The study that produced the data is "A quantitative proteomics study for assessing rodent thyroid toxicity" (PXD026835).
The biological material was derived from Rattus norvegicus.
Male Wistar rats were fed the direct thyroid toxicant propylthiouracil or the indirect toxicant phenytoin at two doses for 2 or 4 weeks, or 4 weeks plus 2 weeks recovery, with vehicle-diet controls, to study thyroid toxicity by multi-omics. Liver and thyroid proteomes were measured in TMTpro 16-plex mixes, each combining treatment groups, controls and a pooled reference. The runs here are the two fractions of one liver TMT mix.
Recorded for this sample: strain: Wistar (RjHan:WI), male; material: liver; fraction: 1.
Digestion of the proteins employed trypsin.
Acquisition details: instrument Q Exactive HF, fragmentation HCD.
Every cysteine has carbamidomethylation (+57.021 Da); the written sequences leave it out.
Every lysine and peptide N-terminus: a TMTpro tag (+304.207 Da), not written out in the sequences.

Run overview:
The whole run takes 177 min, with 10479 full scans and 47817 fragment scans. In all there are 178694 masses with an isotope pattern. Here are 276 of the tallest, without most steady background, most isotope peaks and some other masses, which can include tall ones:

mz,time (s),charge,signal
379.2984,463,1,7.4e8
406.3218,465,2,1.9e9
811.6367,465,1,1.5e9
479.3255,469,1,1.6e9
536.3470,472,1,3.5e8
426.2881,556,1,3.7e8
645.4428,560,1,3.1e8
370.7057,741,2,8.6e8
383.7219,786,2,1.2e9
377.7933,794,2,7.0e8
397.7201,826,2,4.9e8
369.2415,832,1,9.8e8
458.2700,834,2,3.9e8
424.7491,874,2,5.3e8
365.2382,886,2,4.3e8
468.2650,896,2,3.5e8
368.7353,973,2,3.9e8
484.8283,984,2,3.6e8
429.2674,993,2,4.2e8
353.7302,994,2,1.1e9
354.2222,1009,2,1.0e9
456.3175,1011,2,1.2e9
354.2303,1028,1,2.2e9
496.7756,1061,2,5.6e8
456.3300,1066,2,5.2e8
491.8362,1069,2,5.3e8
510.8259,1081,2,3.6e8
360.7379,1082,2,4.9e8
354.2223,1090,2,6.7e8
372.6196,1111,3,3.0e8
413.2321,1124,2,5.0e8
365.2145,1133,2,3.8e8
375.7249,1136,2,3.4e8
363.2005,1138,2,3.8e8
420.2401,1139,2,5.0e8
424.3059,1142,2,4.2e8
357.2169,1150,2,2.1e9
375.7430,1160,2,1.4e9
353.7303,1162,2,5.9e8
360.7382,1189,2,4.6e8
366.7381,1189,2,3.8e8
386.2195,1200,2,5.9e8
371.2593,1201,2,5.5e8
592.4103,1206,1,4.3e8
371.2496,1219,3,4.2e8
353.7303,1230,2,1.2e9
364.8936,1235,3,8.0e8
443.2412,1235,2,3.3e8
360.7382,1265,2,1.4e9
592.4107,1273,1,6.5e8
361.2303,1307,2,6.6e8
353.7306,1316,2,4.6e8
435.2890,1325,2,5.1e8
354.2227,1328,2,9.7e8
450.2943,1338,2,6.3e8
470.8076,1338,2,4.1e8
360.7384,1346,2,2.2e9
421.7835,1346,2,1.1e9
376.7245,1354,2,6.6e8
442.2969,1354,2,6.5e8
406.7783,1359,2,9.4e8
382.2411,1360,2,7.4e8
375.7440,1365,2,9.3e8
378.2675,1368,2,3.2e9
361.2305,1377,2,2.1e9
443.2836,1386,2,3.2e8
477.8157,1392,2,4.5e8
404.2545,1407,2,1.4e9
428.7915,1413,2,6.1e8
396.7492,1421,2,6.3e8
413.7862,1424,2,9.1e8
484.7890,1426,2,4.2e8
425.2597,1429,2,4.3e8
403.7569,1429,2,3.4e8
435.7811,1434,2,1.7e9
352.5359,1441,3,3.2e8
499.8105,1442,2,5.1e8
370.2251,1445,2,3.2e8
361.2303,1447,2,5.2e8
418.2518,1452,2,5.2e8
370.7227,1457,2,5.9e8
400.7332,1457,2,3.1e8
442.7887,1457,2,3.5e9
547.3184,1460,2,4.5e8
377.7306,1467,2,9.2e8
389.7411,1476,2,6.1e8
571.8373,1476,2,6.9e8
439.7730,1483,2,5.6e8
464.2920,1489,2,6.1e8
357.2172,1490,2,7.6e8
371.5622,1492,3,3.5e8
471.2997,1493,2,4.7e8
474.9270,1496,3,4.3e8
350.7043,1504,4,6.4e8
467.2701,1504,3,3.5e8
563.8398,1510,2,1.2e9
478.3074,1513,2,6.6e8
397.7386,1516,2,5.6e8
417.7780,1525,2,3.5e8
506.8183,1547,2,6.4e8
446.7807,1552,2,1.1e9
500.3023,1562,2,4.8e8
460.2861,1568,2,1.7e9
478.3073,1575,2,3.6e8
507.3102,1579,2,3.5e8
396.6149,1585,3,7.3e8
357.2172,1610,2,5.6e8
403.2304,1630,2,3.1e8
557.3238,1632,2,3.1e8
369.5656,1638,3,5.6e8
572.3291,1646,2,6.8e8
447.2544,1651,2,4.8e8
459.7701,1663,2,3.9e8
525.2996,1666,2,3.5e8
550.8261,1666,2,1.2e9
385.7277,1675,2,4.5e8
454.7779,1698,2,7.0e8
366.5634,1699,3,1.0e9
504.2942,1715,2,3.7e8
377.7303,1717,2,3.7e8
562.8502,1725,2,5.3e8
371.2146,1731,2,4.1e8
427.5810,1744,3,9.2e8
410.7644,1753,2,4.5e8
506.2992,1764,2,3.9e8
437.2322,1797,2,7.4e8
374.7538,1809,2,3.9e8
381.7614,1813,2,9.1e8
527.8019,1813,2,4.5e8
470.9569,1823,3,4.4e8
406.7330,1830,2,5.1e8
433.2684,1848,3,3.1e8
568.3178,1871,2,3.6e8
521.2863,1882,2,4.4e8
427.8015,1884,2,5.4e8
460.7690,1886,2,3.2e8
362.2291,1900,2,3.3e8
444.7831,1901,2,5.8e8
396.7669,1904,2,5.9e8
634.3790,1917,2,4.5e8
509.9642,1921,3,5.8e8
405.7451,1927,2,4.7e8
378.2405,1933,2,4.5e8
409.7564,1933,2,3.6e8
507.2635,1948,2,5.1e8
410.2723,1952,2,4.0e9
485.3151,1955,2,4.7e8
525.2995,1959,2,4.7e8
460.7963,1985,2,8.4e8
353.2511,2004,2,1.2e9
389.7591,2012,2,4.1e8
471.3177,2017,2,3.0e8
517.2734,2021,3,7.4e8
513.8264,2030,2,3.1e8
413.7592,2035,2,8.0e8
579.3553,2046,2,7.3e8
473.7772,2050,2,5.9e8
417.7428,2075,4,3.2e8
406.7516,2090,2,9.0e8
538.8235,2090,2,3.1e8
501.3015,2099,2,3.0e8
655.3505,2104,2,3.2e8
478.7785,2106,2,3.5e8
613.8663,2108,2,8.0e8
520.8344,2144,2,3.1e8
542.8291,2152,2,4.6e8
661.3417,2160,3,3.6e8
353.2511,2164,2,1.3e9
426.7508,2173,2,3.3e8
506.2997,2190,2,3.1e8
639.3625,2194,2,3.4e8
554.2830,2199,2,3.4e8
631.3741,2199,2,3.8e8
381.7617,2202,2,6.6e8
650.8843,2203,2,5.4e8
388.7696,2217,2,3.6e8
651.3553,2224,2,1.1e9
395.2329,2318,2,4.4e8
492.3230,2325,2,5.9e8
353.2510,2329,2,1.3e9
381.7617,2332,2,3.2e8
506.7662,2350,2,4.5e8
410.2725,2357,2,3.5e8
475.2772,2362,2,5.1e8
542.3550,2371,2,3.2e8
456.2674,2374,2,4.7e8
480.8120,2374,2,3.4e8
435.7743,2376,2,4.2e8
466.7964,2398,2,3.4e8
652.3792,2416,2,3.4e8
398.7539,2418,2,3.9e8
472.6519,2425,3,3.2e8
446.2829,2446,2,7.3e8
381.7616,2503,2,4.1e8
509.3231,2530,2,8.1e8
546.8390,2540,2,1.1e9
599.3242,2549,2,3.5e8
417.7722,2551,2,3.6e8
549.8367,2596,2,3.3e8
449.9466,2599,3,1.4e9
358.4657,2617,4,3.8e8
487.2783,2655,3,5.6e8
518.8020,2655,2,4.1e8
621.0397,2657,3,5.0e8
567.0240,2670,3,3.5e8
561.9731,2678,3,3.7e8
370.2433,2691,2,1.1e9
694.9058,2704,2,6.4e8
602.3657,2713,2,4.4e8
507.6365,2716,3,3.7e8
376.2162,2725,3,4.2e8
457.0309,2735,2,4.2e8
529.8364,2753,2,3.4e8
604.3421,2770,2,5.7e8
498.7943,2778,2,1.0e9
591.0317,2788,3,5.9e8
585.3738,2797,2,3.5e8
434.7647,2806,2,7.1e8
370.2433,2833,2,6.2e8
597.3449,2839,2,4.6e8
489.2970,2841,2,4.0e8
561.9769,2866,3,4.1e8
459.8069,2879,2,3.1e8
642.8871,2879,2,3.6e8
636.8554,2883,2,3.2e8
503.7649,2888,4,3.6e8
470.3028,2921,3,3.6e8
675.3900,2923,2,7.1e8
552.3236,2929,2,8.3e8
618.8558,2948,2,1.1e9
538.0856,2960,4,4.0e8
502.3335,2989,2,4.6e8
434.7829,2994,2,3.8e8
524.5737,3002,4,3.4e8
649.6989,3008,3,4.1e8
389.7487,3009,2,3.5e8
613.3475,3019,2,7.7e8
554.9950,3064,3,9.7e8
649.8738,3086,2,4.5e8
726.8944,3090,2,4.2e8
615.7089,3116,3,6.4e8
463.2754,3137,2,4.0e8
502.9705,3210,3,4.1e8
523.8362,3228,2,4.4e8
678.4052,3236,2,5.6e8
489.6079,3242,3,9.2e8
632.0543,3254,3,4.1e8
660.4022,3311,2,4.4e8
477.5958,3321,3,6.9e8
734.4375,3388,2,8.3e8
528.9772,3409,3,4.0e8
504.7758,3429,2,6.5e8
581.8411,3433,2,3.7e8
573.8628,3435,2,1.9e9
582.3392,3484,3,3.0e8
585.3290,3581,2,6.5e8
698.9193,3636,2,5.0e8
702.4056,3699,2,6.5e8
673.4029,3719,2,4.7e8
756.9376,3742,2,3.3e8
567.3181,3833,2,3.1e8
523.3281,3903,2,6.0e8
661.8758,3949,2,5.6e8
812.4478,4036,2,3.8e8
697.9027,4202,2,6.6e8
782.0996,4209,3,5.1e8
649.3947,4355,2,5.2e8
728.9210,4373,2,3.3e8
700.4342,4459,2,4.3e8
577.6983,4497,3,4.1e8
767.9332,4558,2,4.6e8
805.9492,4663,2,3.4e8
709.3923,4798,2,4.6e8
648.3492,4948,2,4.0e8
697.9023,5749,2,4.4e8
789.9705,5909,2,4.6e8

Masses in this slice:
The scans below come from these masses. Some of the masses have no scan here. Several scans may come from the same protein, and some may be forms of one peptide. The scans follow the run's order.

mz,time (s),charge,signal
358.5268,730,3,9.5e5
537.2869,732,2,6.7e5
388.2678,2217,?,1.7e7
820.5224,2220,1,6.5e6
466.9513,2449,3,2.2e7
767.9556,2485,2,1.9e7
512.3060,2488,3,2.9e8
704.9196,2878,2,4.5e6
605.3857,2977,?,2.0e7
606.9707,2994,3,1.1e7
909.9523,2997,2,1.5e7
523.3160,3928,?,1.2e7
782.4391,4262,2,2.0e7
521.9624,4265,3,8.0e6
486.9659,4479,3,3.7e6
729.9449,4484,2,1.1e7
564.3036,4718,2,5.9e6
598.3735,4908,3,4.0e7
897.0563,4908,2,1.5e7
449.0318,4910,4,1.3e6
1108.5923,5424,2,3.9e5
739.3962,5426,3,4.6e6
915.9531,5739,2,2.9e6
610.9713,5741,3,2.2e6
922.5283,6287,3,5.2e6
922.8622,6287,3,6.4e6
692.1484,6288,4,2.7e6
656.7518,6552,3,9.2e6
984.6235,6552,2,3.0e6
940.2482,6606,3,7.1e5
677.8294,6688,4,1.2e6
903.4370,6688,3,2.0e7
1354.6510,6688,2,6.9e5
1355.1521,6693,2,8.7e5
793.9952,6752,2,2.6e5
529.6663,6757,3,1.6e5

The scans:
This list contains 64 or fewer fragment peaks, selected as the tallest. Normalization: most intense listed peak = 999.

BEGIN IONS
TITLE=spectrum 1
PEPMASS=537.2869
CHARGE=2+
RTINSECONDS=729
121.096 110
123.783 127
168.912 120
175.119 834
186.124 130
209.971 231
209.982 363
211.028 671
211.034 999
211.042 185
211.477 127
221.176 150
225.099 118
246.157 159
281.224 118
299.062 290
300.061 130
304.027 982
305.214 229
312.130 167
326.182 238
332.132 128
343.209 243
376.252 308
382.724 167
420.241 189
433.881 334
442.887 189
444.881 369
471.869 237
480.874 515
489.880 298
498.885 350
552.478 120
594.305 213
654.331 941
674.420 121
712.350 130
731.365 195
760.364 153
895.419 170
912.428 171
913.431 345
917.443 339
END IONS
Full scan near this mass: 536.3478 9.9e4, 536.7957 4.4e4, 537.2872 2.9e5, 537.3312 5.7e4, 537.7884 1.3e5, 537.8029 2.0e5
Top hit: DSSHPAR (0.95)
Protein: Na(+)/H(+) exchange regulatory cofactor NHE-RF3 (Pdzk1, Q9JJ40)
Peak labels: y1 at 175.119, y2 at 246.157, y3 at 343.209, y6 at 654.331, b1 at 420.241, b3 at 594.305, b4 at 731.365, y3-NH3 at 326.182, internal-SSH at 312.130, intact tag at 305.214

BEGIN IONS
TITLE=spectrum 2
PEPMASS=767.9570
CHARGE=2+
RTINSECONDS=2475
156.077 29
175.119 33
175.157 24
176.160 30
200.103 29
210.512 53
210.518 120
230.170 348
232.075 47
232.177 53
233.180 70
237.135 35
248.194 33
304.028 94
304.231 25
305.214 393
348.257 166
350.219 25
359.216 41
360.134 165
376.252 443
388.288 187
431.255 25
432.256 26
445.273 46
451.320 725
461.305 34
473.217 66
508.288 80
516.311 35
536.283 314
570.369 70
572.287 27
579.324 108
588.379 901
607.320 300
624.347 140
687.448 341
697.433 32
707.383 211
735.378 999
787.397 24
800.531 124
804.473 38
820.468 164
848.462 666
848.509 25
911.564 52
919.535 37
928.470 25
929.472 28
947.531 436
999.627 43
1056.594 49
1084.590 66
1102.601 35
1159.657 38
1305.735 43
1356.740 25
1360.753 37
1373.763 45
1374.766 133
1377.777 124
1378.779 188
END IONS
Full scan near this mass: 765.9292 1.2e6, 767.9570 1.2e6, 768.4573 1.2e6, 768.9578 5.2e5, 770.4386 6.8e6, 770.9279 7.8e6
Top hit: ACAQIVHK (0.99)
Protein: Cystathionine gamma-lyase (Cth, P18757)
Peak labels: y1 at 451.320, y2 at 588.379, y3 at 687.448, y4 at 800.531, y6 at 999.627, y7 at 1159.657, b1 at 376.252, b2 at 536.283, b3 at 607.320, b4 at 735.378, b5 at 848.462, b6 at 947.531, b7 at 1084.590, y2-H2O at 570.369, y5-NH3 at 911.564, a1 at 348.257, a2 at 508.288, a3 at 579.324, a4 at 707.383, a5 at 820.468, a6 at 919.535, a7 at 1056.594, internal-AQ at 200.103, internal-CA at 232.075, internal-VH at 237.135, internal-IVH at 350.219, internal-CAQ at 360.134, internal-CAQI at 473.217, intact tag at 305.214

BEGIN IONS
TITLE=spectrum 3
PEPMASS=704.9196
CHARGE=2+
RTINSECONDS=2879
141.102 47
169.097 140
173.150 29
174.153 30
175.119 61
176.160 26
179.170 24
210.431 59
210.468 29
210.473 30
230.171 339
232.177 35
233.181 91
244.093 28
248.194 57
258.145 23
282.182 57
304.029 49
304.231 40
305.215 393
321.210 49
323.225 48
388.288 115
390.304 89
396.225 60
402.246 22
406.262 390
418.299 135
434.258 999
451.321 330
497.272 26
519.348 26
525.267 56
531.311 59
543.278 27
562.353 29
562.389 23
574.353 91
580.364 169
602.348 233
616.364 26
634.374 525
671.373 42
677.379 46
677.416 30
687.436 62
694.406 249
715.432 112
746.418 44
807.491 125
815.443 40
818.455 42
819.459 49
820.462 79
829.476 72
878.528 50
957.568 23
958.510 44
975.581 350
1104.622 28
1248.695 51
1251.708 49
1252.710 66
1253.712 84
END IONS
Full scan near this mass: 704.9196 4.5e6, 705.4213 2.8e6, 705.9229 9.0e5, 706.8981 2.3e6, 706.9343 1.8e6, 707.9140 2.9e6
Top hit: EPALNEK (0.99)
Protein: Na(+)/H(+) exchange regulatory cofactor NHE-RF3 (Pdzk1, Q9JJ40)
Peak labels: y1 at 451.321, y2 at 580.364, y3 at 694.406, y4 at 807.491, y5 at 878.528, y6 at 975.581, b1 at 434.258, b2 at 531.311, b3 at 602.348, b4 at 715.432, b5 at 829.476, b6 at 958.510, y2-H2O at 562.353, y3-NH3 at 677.379, y6-H2O at 957.568, a1 at 406.262, a3 at 574.353, a4 at 687.436, internal-PA-CO at 141.102, internal-PA at 169.097, internal-NE at 244.093, internal-PAL at 282.182, internal-PALN at 396.225, internal-PALNE at 525.267, intact tag at 305.215

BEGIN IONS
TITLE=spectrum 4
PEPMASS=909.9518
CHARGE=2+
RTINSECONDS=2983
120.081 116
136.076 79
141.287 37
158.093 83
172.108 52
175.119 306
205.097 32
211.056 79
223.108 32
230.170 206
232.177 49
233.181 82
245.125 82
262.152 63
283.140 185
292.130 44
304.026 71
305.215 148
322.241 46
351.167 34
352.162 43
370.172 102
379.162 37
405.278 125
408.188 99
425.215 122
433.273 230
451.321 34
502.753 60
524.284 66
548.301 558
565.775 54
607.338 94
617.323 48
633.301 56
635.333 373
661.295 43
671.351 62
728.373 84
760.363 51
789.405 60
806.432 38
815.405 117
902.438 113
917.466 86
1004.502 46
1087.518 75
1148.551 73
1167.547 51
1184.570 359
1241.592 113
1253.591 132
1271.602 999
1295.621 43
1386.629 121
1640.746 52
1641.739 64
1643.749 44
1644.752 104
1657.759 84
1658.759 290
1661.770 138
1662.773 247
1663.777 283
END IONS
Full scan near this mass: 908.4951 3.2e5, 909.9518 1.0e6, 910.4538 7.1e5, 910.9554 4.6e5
Top hit: QDSPGQSSGFVYSR (0.99)
Protein: Cystathionine gamma-lyase (Cth, P18757)
Peak labels: y1 at 175.119, y2 at 262.152, y3 at 425.215, y4 at 524.284, y5 at 671.351, y6 at 728.373, y7 at 815.405, y8 at 902.438, y10 at 1087.518, y11 at 1184.570, y12 at 1271.602, y13 at 1386.629, b1 at 433.273, b2 at 548.301, b3 at 635.333, b5 at 789.405, b6 at 917.466, b7 at 1004.502, b9 at 1148.551, b10 at 1295.621, y1-NH3 at 158.093, y2-NH3 at 245.125, y3-NH3 at 408.188, y11-NH3 at 1167.547, y12-H2O at 1253.591, b3-H2O at 617.323, a1 at 405.278, a3 at 607.338, internal-GF at 205.097, internal-PGQ at 283.140, internal-SGF at 292.130, internal-SPGQ at 370.172, internal-SSGF at 379.162, imm(F) at 120.081, imm(Y) at 136.076, intact tag at 305.215

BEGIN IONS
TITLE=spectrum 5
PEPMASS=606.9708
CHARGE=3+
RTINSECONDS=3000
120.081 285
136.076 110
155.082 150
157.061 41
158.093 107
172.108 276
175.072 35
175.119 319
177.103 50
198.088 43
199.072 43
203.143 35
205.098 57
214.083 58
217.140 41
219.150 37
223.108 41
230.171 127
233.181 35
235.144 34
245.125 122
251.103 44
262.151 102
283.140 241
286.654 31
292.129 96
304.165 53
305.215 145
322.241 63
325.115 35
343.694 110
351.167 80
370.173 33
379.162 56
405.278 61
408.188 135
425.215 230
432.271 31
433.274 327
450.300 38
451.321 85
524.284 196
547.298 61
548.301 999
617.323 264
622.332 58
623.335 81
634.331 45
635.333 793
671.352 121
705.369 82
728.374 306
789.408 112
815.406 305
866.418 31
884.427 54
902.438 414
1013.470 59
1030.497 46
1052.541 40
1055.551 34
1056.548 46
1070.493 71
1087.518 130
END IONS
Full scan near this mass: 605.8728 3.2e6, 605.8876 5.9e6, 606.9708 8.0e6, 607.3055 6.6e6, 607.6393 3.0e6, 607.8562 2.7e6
The same neutral mass as scan 4, at another charge and at about the same time. Recurring here: that scan's y2, y3, y4, y5, y6, y7, y8 and y10.
Top hit: QDSPGQSSGFVYSR (0.99)
Protein: Cystathionine gamma-lyase (Cth, P18757)
Peak labels: y1 at 175.119, y2 at 262.151, y3 at 425.215, y4 at 524.284, y5 at 671.352, y6 at 728.374, y7 at 815.406, y8 at 902.438, y9 at 1030.497, y10 at 1087.518, b1 at 433.274, b2 at 548.301, b3 at 635.333, b5 at 789.408, y1-NH3 at 158.093, y2-NH3 at 245.125, y3-NH3 at 408.188, y8-H2O at 884.427, y9-NH3 at 1013.470, y10-NH3 at 1070.493, b3-H2O at 617.323, a1 at 405.278, internal-PG at 155.082, internal-SS-H2O at 157.061, internal-SS at 175.072, internal-GF-CO at 177.103, internal-GF at 205.098, internal-YS-CO at 223.108, internal-YS at 251.103, internal-PGQ at 283.140, internal-SGF at 292.129, internal-GFV at 304.165, internal-SPGQ at 370.173, internal-SSGF at 379.162, imm(F) at 120.081, imm(Y) at 136.076, intact tag at 305.215

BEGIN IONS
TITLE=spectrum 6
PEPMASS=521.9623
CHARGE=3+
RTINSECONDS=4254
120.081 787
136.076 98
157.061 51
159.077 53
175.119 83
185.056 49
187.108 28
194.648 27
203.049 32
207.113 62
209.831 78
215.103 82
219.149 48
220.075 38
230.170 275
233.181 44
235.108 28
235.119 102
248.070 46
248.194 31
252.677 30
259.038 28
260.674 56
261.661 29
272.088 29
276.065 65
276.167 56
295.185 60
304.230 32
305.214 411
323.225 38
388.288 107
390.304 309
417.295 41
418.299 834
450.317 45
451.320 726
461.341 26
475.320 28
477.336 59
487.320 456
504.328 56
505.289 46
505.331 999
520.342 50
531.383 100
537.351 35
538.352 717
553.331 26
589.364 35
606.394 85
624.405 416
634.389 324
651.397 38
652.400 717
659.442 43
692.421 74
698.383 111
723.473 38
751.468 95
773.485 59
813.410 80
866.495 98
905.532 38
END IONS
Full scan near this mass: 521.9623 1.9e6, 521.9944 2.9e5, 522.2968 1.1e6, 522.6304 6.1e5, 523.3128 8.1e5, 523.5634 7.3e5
Top hit: ISFVDCSK (0.99)
Protein: Cystathionine gamma-lyase (Cth, P18757)
Peak labels: y1 at 451.320, y2 at 538.352, y3 at 698.383, y4 at 813.410, b1 at 418.299, b2 at 505.331, b3 at 652.400, b4 at 751.468, b5 at 866.495, y2-H2O at 520.342, y2-H2O²⁺ at 260.674, b2-H2O at 487.320, b3-H2O at 634.389, a1 at 390.304, a2 at 477.336, a3 at 624.405, a4 at 723.473, internal-VD-CO at 187.108, internal-SF-CO at 207.113, internal-VD at 215.103, internal-CS-CO at 220.075, internal-SF at 235.108, internal-CS at 248.070, internal-DC at 276.065, imm(F) at 120.081, intact tag at 305.214

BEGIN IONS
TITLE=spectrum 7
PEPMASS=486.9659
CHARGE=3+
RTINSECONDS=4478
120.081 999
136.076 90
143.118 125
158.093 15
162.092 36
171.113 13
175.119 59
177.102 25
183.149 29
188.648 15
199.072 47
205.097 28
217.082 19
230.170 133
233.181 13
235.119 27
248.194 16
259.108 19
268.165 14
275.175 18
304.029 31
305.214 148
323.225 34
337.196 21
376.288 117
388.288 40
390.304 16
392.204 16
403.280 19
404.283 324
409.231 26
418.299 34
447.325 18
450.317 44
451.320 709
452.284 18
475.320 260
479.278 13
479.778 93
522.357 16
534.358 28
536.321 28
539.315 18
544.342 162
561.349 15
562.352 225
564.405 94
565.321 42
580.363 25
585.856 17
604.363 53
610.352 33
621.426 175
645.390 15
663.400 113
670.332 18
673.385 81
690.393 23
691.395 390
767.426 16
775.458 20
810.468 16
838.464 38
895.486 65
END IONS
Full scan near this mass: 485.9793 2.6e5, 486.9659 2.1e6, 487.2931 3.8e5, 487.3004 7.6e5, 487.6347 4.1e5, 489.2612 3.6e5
Top hit: VASEFGLK (0.99)
Protein: Cystathionine gamma-lyase (Cth, P18757)
Peak labels: y1 at 451.320, y2 at 564.405, y3 at 621.426, b1 at 404.283, b2 at 475.320, b3 at 562.352, b4 at 691.395, b5 at 838.464, b6 at 895.486, b3-H2O at 544.342, b4-H2O at 673.385, a1 at 376.288, a2 at 447.325, a3 at 534.358, a4 at 663.400, a5 at 810.468, internal-GL-CO at 143.118, internal-GL at 171.113, internal-FG-CO at 177.102, internal-SE-H2O at 199.072, internal-FG at 205.097, internal-SE at 217.082, imm(F) at 120.081, intact tag at 305.214

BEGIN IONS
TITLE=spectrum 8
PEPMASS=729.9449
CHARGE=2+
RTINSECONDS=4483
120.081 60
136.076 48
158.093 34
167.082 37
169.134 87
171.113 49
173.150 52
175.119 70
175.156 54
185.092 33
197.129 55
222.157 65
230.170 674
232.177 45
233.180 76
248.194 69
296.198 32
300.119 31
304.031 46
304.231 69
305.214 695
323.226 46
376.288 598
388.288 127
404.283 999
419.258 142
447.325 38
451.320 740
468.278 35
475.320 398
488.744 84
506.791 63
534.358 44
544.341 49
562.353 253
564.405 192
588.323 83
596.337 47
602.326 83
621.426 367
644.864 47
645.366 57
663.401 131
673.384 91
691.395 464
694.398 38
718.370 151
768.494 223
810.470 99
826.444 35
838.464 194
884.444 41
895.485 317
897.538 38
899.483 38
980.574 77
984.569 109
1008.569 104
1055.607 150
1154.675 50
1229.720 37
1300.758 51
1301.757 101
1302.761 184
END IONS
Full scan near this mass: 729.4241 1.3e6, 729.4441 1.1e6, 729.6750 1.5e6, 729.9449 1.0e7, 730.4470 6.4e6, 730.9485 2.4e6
The same neutral mass as scan 7, in a different charge state and at about the same time. The peaks in common include that scan's b2, b3, b4, b5, b6, y1, y2 and y3.
Top hit: VASEFGLK (0.99)
Protein: Cystathionine gamma-lyase (Cth, P18757)
Peak labels: y1 at 451.320, y2 at 564.405, y3 at 621.426, y4 at 768.494, y5 at 897.538, y6 at 984.569, y7 at 1055.607, b1 at 404.283, b2 at 475.320, b3 at 562.353, b4 at 691.395, b5 at 838.464, b6 at 895.485, b7 at 1008.569, b3-H2O at 544.341, b4-H2O at 673.384, a1 at 376.288, a2 at 447.325, a3 at 534.358, a4 at 663.401, a5 at 810.470, a7 at 980.574, internal-GL at 171.113, imm(F) at 120.081, intact tag at 305.214

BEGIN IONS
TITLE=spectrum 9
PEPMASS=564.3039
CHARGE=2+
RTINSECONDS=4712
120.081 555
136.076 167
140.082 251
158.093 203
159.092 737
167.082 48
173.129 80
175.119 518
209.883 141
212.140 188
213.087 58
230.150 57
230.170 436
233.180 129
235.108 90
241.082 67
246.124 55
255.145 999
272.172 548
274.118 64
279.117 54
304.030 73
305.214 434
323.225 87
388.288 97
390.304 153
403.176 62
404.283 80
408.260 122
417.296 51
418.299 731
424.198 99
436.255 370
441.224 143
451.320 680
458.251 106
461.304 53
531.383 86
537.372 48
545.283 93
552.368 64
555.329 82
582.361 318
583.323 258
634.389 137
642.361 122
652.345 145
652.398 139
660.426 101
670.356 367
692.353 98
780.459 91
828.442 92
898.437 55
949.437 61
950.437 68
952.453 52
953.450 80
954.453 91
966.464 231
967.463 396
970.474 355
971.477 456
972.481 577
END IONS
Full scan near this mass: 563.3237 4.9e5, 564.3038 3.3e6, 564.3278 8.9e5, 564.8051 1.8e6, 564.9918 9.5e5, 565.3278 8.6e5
Top hit: not identified

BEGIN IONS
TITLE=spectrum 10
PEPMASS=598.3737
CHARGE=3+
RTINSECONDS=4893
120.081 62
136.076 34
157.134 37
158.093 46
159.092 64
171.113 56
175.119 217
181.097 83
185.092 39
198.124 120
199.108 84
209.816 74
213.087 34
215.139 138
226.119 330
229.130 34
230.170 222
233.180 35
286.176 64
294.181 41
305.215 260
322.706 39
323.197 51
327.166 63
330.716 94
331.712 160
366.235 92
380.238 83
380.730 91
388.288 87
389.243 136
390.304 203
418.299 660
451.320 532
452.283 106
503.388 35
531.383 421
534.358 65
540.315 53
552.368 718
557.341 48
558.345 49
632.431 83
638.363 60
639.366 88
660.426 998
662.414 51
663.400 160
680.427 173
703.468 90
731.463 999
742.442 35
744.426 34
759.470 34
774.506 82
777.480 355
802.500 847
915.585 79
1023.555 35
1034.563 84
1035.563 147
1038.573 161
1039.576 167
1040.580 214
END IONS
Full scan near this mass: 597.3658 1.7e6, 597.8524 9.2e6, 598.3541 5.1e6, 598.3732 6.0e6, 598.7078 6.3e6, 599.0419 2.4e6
Top hit: LLEAAITPQTK (0.99)
Protein: Cystathionine gamma-lyase (Cth, P18757)
Peak labels: y1 at 451.320, y2 at 552.368, y3 at 680.427, y4 at 777.480, y4²⁺ at 389.243, b1 at 418.299, b2 at 531.383, b3 at 660.426, b4 at 731.463, b5 at 802.500, b6 at 915.585, y2-H2O at 534.358, y3-H2O at 662.414, y3-NH3 at 663.400, y3-H2O²⁺ at 331.712, y4-H2O at 759.470, y4-H2O²⁺ at 380.238, y4-NH3²⁺ at 380.730, y8-H2O²⁺ at 558.345, a1 at 390.304, a2 at 503.388, a3 at 632.431, a4 at 703.468, a5 at 774.506, internal-TP-CO at 171.113, internal-TP-H2O at 181.097, internal-PQ-CO at 198.124, internal-TP at 199.108, internal-IT at 215.139, internal-PQ at 226.119, internal-AIT at 286.176, internal-TPQ at 327.166, intact tag at 305.215

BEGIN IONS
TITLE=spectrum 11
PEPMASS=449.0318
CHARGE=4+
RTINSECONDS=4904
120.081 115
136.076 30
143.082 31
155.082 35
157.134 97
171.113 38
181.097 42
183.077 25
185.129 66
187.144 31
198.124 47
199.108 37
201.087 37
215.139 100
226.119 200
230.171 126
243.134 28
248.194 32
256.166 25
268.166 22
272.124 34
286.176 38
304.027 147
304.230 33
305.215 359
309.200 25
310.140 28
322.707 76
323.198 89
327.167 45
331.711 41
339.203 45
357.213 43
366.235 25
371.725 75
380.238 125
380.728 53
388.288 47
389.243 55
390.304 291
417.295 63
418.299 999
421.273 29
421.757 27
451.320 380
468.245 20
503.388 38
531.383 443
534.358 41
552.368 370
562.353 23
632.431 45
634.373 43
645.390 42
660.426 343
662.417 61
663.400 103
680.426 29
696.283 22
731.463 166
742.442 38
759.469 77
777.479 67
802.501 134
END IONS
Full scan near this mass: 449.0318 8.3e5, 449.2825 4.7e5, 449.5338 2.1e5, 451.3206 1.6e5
Same neutral mass as scan 10, in a different charge state and at about the same time. Recurring here: that scan's b3, b4, b5, y1, y2, y3, y4 and y4²⁺.
Top hit: LLEAAITPQTK (0.99)
Protein: Cystathionine gamma-lyase (Cth, P18757)
Peak labels: y1 at 451.320, y2 at 552.368, y3 at 680.426, y4 at 777.479, y4²⁺ at 389.243, b1 at 418.299, b2 at 531.383, b3 at 660.426, b4 at 731.463, b5 at 802.501, y2-H2O at 534.358, y3-H2O at 662.417, y3-NH3 at 663.400, y3-H2O²⁺ at 331.711, y4-H2O at 759.469, y4-H2O²⁺ at 380.238, y4-NH3²⁺ at 380.728, a1 at 390.304, a2 at 503.388, a3 at 632.431, internal-AA at 143.082, internal-AI-CO at 157.134, internal-TP-CO at 171.113, internal-TP-H2O at 181.097, internal-EA-H2O at 183.077, internal-AI at 185.129, internal-IT-CO at 187.144, internal-PQ-CO at 198.124, internal-TP at 199.108, internal-EA at 201.087, internal-IT at 215.139, internal-PQ at 226.119, internal-LE at 243.134, internal-AAI at 256.166, internal-AIT-H2O at 268.166, internal-EAA at 272.124, internal-AIT at 286.176, internal-TPQ at 327.167, internal-AAIT at 357.213, intact tag at 305.215

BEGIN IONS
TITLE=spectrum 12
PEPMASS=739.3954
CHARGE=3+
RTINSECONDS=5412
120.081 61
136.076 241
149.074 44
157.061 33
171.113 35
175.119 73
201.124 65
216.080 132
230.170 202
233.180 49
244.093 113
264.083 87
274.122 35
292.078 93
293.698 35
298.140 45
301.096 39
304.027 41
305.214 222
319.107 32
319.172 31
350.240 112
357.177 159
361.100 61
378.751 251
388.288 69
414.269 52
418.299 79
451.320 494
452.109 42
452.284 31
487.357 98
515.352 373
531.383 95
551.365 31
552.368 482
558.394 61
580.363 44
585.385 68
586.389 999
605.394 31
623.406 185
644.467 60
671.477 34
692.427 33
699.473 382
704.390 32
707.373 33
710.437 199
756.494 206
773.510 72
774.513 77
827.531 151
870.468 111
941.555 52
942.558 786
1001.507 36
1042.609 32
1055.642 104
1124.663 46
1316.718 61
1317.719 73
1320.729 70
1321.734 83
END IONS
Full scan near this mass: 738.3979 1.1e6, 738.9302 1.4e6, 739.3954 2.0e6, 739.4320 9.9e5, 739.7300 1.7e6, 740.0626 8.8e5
Top hit: PLALGADICMCSATK (0.99)
Protein: Cystathionine gamma-lyase (Cth, P18757)
Peak labels: y1 at 451.320, y2 at 552.368, y3 at 623.406, y4 at 710.437, y5 at 870.468, y6 at 1001.507, b2 at 515.352, b3 at 586.389, b4 at 699.473, b5 at 756.494, b6 at 827.531, b7 at 942.558, b8 at 1055.642, y3-H2O at 605.394, y4-H2O at 692.427, a2 at 487.357, a3 at 558.394, a4 at 671.477, internal-LG at 171.113, internal-GAD at 244.093, internal-CM-CO at 264.083, internal-IC at 274.122, internal-CM at 292.078, internal-CSA-H2O at 301.096, internal-CSA at 319.107, internal-LGAD at 357.177, internal-CMC at 452.109, intact tag at 305.214

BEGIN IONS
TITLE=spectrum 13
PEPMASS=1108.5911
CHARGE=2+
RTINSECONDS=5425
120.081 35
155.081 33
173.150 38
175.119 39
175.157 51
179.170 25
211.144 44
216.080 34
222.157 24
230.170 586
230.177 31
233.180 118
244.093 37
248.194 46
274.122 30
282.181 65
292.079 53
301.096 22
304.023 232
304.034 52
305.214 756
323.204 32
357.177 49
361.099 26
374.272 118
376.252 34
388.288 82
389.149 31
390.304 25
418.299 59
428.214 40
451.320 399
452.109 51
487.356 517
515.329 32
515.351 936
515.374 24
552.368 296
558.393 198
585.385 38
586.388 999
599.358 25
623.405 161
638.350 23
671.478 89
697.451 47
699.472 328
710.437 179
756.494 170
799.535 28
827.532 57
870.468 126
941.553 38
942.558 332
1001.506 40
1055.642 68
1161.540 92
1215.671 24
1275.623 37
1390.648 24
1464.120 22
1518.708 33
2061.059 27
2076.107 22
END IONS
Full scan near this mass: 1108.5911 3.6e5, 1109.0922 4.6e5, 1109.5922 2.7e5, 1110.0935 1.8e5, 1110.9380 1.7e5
The same neutral mass as scan 12, in a different charge state and at about the same time. The peaks in common include that scan's b7, b8, y1, y2, y3, y4, y5 and y6.
Top hit: PLALGADICMCSATK (0.99)
Protein: Cystathionine gamma-lyase (Cth, P18757)
Peak labels: y1 at 451.320, y2 at 552.368, y3 at 623.405, y4 at 710.437, y5 at 870.468, y6 at 1001.506, y7 at 1161.540, b2 at 515.351, b3 at 586.388, b4 at 699.472, b5 at 756.494, b6 at 827.532, b7 at 942.558, b8 at 1055.642, b9 at 1215.671, a1 at 374.272, a2 at 487.356, a3 at 558.393, a4 at 671.478, a6 at 799.535, internal-GAD at 244.093, internal-IC at 274.122, internal-CM at 292.079, internal-LGAD at 357.177, internal-DIC at 389.149, internal-CMC at 452.109, intact tag at 305.214

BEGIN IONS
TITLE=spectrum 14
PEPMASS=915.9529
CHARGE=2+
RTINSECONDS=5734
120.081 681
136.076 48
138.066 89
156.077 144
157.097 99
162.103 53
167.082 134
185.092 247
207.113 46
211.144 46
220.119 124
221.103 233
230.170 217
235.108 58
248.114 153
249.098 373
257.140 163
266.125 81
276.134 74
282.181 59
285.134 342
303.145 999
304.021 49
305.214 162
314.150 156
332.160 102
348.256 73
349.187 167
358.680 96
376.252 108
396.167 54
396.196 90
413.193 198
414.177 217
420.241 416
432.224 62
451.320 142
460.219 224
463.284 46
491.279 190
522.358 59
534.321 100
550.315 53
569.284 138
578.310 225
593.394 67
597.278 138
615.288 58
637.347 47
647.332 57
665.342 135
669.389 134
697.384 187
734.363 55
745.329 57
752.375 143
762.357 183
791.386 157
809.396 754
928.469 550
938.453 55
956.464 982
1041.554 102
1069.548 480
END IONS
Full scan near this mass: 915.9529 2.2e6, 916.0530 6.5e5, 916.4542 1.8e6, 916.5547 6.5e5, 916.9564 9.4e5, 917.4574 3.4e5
Top hit: DASSSGFLPSFQHF (0.99)
Protein: Cystathionine gamma-lyase (Cth, P18757)
Peak labels: y2 at 303.145, y6 at 762.357, b1 at 420.241, b2 at 491.279, b3 at 578.310, b4 at 665.342, b5 at 752.375, b6 at 809.396, b7 at 956.464, b8 at 1069.548, y2-H2O at 285.134, y3-H2O at 413.193, y3-NH3 at 414.177, y6-NH3 at 745.329, b4-H2O at 647.332, b5-H2O at 734.363, b6-H2O at 791.386, b7-H2O at 938.453, a2 at 463.284, a3 at 550.315, a4 at 637.347, a7 at 928.469, a8 at 1041.554, internal-PS-CO at 157.097, internal-PS-H2O at 167.082, internal-PS at 185.092, internal-SF-CO at 207.113, internal-LP at 211.144, internal-SF at 235.108, internal-QH at 266.125, internal-FQ at 276.134, internal-PSF-H2O at 314.150, internal-PSF at 332.160, internal-PSFQ at 460.219, internal-PSFQH at 597.278, imm(F) at 120.081, intact tag at 305.214

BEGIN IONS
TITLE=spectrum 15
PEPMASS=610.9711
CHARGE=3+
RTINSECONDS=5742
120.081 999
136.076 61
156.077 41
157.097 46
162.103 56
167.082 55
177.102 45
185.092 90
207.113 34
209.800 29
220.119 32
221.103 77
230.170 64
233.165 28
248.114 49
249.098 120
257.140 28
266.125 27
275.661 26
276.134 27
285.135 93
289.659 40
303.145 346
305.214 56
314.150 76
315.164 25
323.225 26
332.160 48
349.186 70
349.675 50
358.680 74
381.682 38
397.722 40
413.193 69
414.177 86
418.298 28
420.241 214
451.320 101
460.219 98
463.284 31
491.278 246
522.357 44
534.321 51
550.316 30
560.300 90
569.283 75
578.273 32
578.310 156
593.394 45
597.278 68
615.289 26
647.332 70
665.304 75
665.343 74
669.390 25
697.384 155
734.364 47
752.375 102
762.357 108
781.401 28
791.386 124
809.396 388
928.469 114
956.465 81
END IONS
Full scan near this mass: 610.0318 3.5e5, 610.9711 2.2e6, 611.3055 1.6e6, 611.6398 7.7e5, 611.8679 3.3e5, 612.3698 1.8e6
The same neutral mass as scan 14, at another charge and at about the same time. Recurring here: that scan's b2, b3, b4, b5, b6, b7, y2 and y6.
Top hit: DASSSGFLPSFQHF (0.99)
Protein: Cystathionine gamma-lyase (Cth, P18757)
Peak labels: y2 at 303.145, y4 at 578.273, y5 at 665.304, y6 at 762.357, y6²⁺ at 381.682, b1 at 420.241, b2 at 491.278, b3 at 578.310, b4 at 665.343, b5 at 752.375, b6 at 809.396, b7 at 956.465, y2-H2O at 285.135, y3-H2O at 413.193, y3-NH3 at 414.177, b3-H2O at 560.300, b4-H2O at 647.332, b5-H2O at 734.364, b6-H2O at 791.386, a2 at 463.284, a3 at 550.316, a6 at 781.401, a7 at 928.469, internal-PS-CO at 157.097, internal-PS-H2O at 167.082, internal-PS at 185.092, internal-QH at 266.125, internal-FQ at 276.134, internal-PSF-H2O at 314.150, internal-PSF at 332.160, internal-PSFQ at 460.219, internal-PSFQH at 597.278, imm(F) at 120.081, intact tag at 305.214

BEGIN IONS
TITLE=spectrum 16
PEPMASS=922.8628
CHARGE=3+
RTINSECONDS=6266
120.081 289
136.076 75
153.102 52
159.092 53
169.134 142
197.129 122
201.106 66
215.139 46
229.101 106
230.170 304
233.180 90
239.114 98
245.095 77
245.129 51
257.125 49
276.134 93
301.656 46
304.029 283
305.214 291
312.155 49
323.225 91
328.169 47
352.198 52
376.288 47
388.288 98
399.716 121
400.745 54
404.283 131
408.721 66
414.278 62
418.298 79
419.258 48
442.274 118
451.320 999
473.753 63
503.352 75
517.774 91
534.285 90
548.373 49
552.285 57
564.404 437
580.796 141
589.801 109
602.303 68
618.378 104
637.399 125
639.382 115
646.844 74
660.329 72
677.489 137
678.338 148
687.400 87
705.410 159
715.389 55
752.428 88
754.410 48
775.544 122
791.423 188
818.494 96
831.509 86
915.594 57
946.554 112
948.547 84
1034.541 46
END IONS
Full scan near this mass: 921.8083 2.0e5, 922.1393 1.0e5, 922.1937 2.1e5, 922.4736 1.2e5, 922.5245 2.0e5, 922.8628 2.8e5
Top hit: HCLTFASGLAATTTITHLLK isolated at M+2 (0.99)
Protein: a variant or close relative of Cystathionine gamma-lyase (Cth, P18757)
Peak labels: y1 at 451.320, y2 at 564.404, y3 at 677.489, y5 at 915.594, b1 at 442.274, b2 at 602.303, b2²⁺ at 301.656, b3 at 715.389, b4²⁺ at 408.721, b6 at 1034.541, b6²⁺ at 517.774, b8²⁺ at 589.801, b4-H2O²⁺ at 399.716, b7-H2O²⁺ at 552.285, b8-H2O²⁺ at 580.796, a1 at 414.278, internal-ITH at 352.198, imm(F) at 120.081, intact tag at 305.214

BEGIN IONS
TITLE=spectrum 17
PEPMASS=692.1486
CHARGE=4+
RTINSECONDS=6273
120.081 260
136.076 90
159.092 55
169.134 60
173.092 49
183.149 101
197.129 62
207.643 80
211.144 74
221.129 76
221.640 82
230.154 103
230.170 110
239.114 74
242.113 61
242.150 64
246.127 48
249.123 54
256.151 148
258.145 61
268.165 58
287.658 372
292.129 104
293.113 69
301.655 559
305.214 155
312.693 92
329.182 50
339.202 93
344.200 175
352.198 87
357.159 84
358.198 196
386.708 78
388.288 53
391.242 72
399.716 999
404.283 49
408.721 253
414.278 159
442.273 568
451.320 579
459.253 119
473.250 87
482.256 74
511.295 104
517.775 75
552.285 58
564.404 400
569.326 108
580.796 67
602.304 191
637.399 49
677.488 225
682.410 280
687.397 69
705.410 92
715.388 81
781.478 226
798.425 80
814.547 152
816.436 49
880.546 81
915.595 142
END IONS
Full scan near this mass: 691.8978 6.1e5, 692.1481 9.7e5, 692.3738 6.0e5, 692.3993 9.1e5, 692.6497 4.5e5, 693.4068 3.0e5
Top hit: HCLTFASGLAATTTITHLLK isolated at M+1 (0.99)
Protein: a variant or close relative of Cystathionine gamma-lyase (Cth, P18757)
Peak labels: y1 at 451.320, y2 at 564.404, y3 at 677.488, y4 at 814.547, y5 at 915.595, b1 at 442.273, b1²⁺ at 221.640, b2 at 602.304, b2²⁺ at 301.655, b3 at 715.388, b3²⁺ at 358.198, b4 at 816.436, b4²⁺ at 408.721, b5²⁺ at 482.256, b6²⁺ at 517.775, b4-H2O at 798.425, b4-H2O²⁺ at 399.716, b5-H2O²⁺ at 473.250, b7-H2O²⁺ at 552.285, b8-H2O²⁺ at 580.796, a1 at 414.278, precursor-H2O⁴⁺ at 687.397, internal-AT at 173.092, internal-TF-CO at 221.129, internal-TH at 239.114, internal-GLA at 242.150, internal-TF at 249.123, internal-SGL at 258.145, internal-ASGL at 329.182, internal-ITH at 352.198, imm(F) at 120.081, intact tag at 305.214

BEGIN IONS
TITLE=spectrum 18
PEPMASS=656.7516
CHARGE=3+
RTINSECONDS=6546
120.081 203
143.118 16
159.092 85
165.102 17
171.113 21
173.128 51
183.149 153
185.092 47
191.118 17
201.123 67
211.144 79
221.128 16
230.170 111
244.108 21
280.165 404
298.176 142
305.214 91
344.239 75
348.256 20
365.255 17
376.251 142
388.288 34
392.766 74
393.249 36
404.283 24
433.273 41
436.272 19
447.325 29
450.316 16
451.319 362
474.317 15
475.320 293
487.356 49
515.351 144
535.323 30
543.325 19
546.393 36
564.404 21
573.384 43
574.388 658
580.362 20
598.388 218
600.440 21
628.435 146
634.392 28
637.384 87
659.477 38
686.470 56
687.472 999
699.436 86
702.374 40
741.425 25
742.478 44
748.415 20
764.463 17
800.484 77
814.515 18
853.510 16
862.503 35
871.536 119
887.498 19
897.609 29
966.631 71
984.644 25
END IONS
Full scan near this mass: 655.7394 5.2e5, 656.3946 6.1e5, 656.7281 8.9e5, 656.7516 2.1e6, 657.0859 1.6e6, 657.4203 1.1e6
Top hit: AVVLPISLATTFK (0.99)
Protein: Cystathionine gamma-lyase (Cth, P18757)
Peak labels: y1 at 451.319, y2 at 598.388, y3 at 699.436, y4 at 800.484, b1 at 376.251, b2 at 475.320, b3 at 574.388, b4 at 687.472, b6 at 897.609, b7 at 984.644, y5-H2O at 853.510, b7-H2O at 966.631, a1 at 348.256, a2 at 447.325, a3 at 546.393, a4 at 659.477, internal-IS-CO at 173.128, internal-LP-CO at 183.149, internal-IS at 201.123, internal-LP at 211.144, internal-PIS-H2O at 280.165, internal-PIS at 298.176, imm(F) at 120.081, intact tag at 305.214

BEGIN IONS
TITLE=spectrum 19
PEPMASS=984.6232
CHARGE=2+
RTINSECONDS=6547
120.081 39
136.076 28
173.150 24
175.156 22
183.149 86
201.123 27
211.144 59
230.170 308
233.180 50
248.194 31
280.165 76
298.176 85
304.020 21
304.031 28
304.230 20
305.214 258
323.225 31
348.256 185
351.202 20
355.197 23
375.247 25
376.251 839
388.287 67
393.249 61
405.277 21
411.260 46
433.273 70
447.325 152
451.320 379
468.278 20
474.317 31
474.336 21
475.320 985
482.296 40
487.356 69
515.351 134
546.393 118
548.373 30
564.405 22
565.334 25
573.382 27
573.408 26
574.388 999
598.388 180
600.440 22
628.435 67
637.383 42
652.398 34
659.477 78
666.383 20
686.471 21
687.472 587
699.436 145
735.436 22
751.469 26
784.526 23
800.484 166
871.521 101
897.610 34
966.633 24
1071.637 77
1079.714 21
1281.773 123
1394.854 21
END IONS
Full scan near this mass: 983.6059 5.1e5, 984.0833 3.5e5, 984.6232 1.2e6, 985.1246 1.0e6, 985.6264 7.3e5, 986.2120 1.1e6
The same neutral mass as scan 18, at another charge and at about the same time. Shared peaks include scan 18's b2, b3, b4, b6, y1, y2, y3 and y4.
Top hit: AVVLPISLATTFK (0.99)
Protein: Cystathionine gamma-lyase (Cth, P18757)
Peak labels: y1 at 451.320, y2 at 598.388, y3 at 699.436, y4 at 800.484, y5 at 871.521, y7 at 1071.637, y9 at 1281.773, y10 at 1394.854, b1 at 376.251, b2 at 475.320, b3 at 574.388, b4 at 687.472, b5 at 784.526, b6 at 897.610, b7-H2O at 966.633, b8-H2O at 1079.714, a1 at 348.256, a2 at 447.325, a3 at 546.393, a4 at 659.477, internal-LP-CO at 183.149, internal-IS at 201.123, internal-LP at 211.144, internal-PIS-H2O at 280.165, internal-PIS at 298.176, internal-LPIS at 411.260, internal-PISLA at 482.296, imm(F) at 120.081, intact tag at 305.214

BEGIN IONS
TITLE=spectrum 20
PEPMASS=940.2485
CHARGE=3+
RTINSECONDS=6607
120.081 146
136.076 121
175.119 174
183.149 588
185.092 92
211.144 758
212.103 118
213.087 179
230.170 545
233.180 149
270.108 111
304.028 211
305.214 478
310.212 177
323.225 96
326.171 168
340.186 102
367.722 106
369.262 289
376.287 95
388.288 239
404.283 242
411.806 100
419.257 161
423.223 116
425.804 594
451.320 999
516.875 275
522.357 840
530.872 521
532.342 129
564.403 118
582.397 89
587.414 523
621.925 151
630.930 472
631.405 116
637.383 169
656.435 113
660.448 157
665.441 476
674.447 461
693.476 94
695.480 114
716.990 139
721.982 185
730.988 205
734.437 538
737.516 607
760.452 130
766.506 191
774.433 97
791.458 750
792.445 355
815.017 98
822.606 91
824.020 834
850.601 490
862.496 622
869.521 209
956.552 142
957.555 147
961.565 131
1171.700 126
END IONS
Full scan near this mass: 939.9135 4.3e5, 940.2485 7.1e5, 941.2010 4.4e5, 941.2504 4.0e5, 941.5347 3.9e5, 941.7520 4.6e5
Top hit: KIPILSSLADPLVAGPDAK isolated at M+1 (0.99)
Protein: Na(+)/H(+) exchange regulatory cofactor NHE-RF3 (Pdzk1, Q9JJ40)
Peak labels: y1 at 451.320, y2 at 522.357, y3 at 637.383, y4 at 734.437, y4²⁺ at 367.722, y5 at 791.458, y6 at 862.496, y7 at 961.565, y9 at 1171.700, b1 at 737.516, b1²⁺ at 369.262, b2 at 850.601, b2²⁺ at 425.804, b4²⁺ at 530.872, b5²⁺ at 587.414, b6²⁺ at 630.930, b7²⁺ at 674.447, b8²⁺ at 730.988, b9²⁺ at 766.506, b10²⁺ at 824.020, y5-NH3 at 774.433, b6-H2O²⁺ at 621.925, b7-H2O²⁺ at 665.441, b8-H2O²⁺ at 721.982, b10-H2O²⁺ at 815.017, a2 at 822.606, internal-IP-CO at 183.149, internal-DP-CO at 185.092, internal-IP at 211.144, internal-DP at 213.087, internal-GPD at 270.108, internal-PLV at 310.212, internal-DPL at 326.171, intact tag at 305.214

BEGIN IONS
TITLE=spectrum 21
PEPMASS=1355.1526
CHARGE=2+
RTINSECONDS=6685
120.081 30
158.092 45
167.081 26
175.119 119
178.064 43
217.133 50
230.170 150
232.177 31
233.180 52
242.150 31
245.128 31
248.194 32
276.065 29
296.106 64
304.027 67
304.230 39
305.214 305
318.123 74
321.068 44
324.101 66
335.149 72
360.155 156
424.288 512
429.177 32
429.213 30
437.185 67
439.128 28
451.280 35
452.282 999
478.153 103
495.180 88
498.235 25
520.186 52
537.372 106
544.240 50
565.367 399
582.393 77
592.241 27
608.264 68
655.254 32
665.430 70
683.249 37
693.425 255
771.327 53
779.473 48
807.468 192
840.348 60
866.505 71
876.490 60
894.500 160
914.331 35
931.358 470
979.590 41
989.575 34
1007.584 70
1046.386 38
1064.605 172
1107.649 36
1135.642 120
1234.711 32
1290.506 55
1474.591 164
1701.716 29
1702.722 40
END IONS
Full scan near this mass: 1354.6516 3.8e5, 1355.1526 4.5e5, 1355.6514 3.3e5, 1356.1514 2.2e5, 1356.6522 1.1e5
Top hit: FLQNSLGAVPSPFDCYLCCR isolated at M+1 (0.99)
Protein: Cystathionine gamma-lyase (Cth, P18757)
Peak labels: y1 at 175.119, y2 at 335.149, y3 at 495.180, y4 at 608.264, y5 at 771.327, y6 at 931.358, y7 at 1046.386, y9 at 1290.506, y11 at 1474.591, y14 at 1701.716, b1 at 452.282, b2 at 565.367, b3 at 693.425, b4 at 807.468, b5 at 894.500, b6 at 1007.584, b7 at 1064.605, b8 at 1135.642, b9 at 1234.711, y1-NH3 at 158.092, y2-NH3 at 318.123, y3-NH3 at 478.153, y6-NH3 at 914.331, b5-H2O at 876.490, b6-H2O at 989.575, a1 at 424.288, a2 at 537.372, a3 at 665.430, a4 at 779.473, a5 at 866.505, a6 at 979.590, a8 at 1107.649, internal-PF-CO at 217.133, internal-LQ at 242.150, internal-PF at 245.128, internal-DC at 276.065, internal-CY-CO at 296.106, internal-CC at 321.068, internal-CY at 324.101, internal-PFD at 360.155, internal-PSPF at 429.213, internal-CYL at 437.185, internal-DCY at 439.128, internal-PFDC at 520.186, internal-PSPFD at 544.240, internal-PFDCY at 683.249, imm(F) at 120.081, intact tag at 305.214, y14 iso1 at 1702.722

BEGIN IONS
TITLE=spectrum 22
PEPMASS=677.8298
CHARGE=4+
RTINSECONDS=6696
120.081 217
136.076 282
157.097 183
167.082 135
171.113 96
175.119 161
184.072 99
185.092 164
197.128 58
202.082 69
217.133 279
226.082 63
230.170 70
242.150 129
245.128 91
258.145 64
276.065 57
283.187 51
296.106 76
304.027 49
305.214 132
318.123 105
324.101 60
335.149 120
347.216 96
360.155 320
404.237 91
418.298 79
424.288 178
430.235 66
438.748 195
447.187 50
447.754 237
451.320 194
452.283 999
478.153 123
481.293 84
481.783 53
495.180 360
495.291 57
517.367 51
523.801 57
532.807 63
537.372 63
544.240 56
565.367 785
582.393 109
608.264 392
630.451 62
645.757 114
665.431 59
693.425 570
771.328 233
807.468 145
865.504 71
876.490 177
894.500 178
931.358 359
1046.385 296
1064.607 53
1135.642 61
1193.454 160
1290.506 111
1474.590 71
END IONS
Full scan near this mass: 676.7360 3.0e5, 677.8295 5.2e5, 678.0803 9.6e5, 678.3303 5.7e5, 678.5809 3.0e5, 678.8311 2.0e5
Top hit: FLQNSLGAVPSPFDCYLCCR (0.99)
Protein: Cystathionine gamma-lyase (Cth, P18757)
Peak labels: y1 at 175.119, y2 at 335.149, y3 at 495.180, y4 at 608.264, y5 at 771.328, y6 at 931.358, y7 at 1046.385, y8 at 1193.454, y9 at 1290.506, y9²⁺ at 645.757, y11 at 1474.590, b1 at 452.283, b2 at 565.367, b3 at 693.425, b4 at 807.468, b5 at 894.500, b7 at 1064.607, b8 at 1135.642, y2-NH3 at 318.123, y3-NH3 at 478.153, b5-H2O at 876.490, a1 at 424.288, a2 at 537.372, a3 at 665.431, internal-PS-CO at 157.097, internal-PS-H2O at 167.082, internal-LG at 171.113, internal-NS-H2O at 184.072, internal-PS at 185.092, internal-VP at 197.128, internal-NS at 202.082, internal-PF-CO at 217.133, internal-LQ at 242.150, internal-PF at 245.128, internal-SLG at 258.145, internal-DC at 276.065, internal-CY-CO at 296.106, internal-CY at 324.101, internal-PFD at 360.155, internal-SPFD at 447.187, internal-PSPFD at 544.240, imm(F) at 120.081, imm(Y) at 136.076, intact tag at 305.214

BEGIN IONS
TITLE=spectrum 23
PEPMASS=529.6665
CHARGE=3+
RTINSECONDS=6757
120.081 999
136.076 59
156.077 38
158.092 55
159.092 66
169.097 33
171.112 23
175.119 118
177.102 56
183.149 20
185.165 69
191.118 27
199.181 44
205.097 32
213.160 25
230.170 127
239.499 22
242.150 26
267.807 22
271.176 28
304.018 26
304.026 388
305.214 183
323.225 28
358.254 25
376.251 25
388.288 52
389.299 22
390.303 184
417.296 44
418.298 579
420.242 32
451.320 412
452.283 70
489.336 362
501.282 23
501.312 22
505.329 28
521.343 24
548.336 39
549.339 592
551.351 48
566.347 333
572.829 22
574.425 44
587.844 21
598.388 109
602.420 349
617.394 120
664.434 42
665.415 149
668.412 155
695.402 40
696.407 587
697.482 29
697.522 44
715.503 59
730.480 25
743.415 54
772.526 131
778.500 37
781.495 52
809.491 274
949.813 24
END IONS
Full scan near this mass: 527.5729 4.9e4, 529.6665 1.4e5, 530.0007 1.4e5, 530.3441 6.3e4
Top hit: IMFLLVDK (0.99)
Protein: Na(+)/H(+) exchange regulatory cofactor NHE-RF3 (Pdzk1, Q9JJ40)
Peak labels: y1 at 451.320, y2 at 566.347, y3 at 665.415, y4 at 778.500, b1 at 418.298, b2 at 549.339, b3 at 696.407, b4 at 809.491, y2-H2O at 548.336, a1 at 390.303, a2 at 521.343, a3 at 668.412, a4 at 781.495, internal-LV-CO at 185.165, internal-LV at 213.160, imm(F) at 120.081, intact tag at 305.214

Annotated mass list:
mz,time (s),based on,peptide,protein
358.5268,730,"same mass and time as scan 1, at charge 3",DSSHPAR,Pdzk1
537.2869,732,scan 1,DSSHPAR,Pdzk1
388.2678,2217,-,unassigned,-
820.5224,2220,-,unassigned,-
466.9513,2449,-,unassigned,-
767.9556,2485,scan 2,ACAQIVHK,Cth
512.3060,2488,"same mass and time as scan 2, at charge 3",ACAQIVHK,Cth
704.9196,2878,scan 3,EPALNEK,Pdzk1
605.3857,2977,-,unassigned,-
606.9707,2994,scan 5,QDSPGQSSGFVYSR,Cth
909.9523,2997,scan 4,QDSPGQSSGFVYSR,Cth
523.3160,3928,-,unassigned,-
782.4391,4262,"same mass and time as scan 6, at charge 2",ISFVDCSK,Cth
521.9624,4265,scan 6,ISFVDCSK,Cth
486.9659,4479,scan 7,VASEFGLK,Cth
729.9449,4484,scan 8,VASEFGLK,Cth
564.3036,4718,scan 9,unassigned,-
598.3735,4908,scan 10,LLEAAITPQTK,Cth
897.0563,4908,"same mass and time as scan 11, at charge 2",LLEAAITPQTK,Cth
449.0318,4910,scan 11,LLEAAITPQTK,Cth
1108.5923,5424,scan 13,PLALGADICMCSATK,Cth
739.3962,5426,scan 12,PLALGADICMCSATK,Cth
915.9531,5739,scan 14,DASSSGFLPSFQHF,Cth
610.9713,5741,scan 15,DASSSGFLPSFQHF,Cth
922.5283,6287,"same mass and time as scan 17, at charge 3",HCLTFASGLAATTTITHLLK isolated at M+1,a variant or close relative of Cth
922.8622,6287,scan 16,HCLTFASGLAATTTITHLLK isolated at M+2,a variant or close relative of Cth
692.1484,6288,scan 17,HCLTFASGLAATTTITHLLK isolated at M+1,a variant or close relative of Cth
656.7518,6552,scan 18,AVVLPISLATTFK,Cth
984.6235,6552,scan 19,AVVLPISLATTFK,Cth
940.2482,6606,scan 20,KIPILSSLADPLVAGPDAK isolated at M+1,Pdzk1
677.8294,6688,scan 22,FLQNSLGAVPSPFDCYLCCR,Cth
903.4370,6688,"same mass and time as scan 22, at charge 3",FLQNSLGAVPSPFDCYLCCR,Cth
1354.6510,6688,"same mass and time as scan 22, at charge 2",FLQNSLGAVPSPFDCYLCCR,Cth
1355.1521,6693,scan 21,FLQNSLGAVPSPFDCYLCCR isolated at M+1,Cth
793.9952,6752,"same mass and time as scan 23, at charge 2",IMFLLVDK,Pdzk1
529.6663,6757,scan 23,IMFLLVDK,Pdzk1

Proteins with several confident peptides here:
- Scans 1, 3, 20 and 23: 4 peptides of Na(+)/H(+) exchange regulatory cofactor NHE-RF3 (Pdzk1, Q9JJ40). These scans cover residues 111-117, 207-214, 467-485 and 498-504 of its 523 residues.
- Scans 2, 4, 5, 6, 7, 8, 10, 11, 12, 13, 14, 15, 16, 17, 18, 19, 21 and 22: 10 peptides of Cystathionine gamma-lyase (Cth, P18757) or of its close relatives.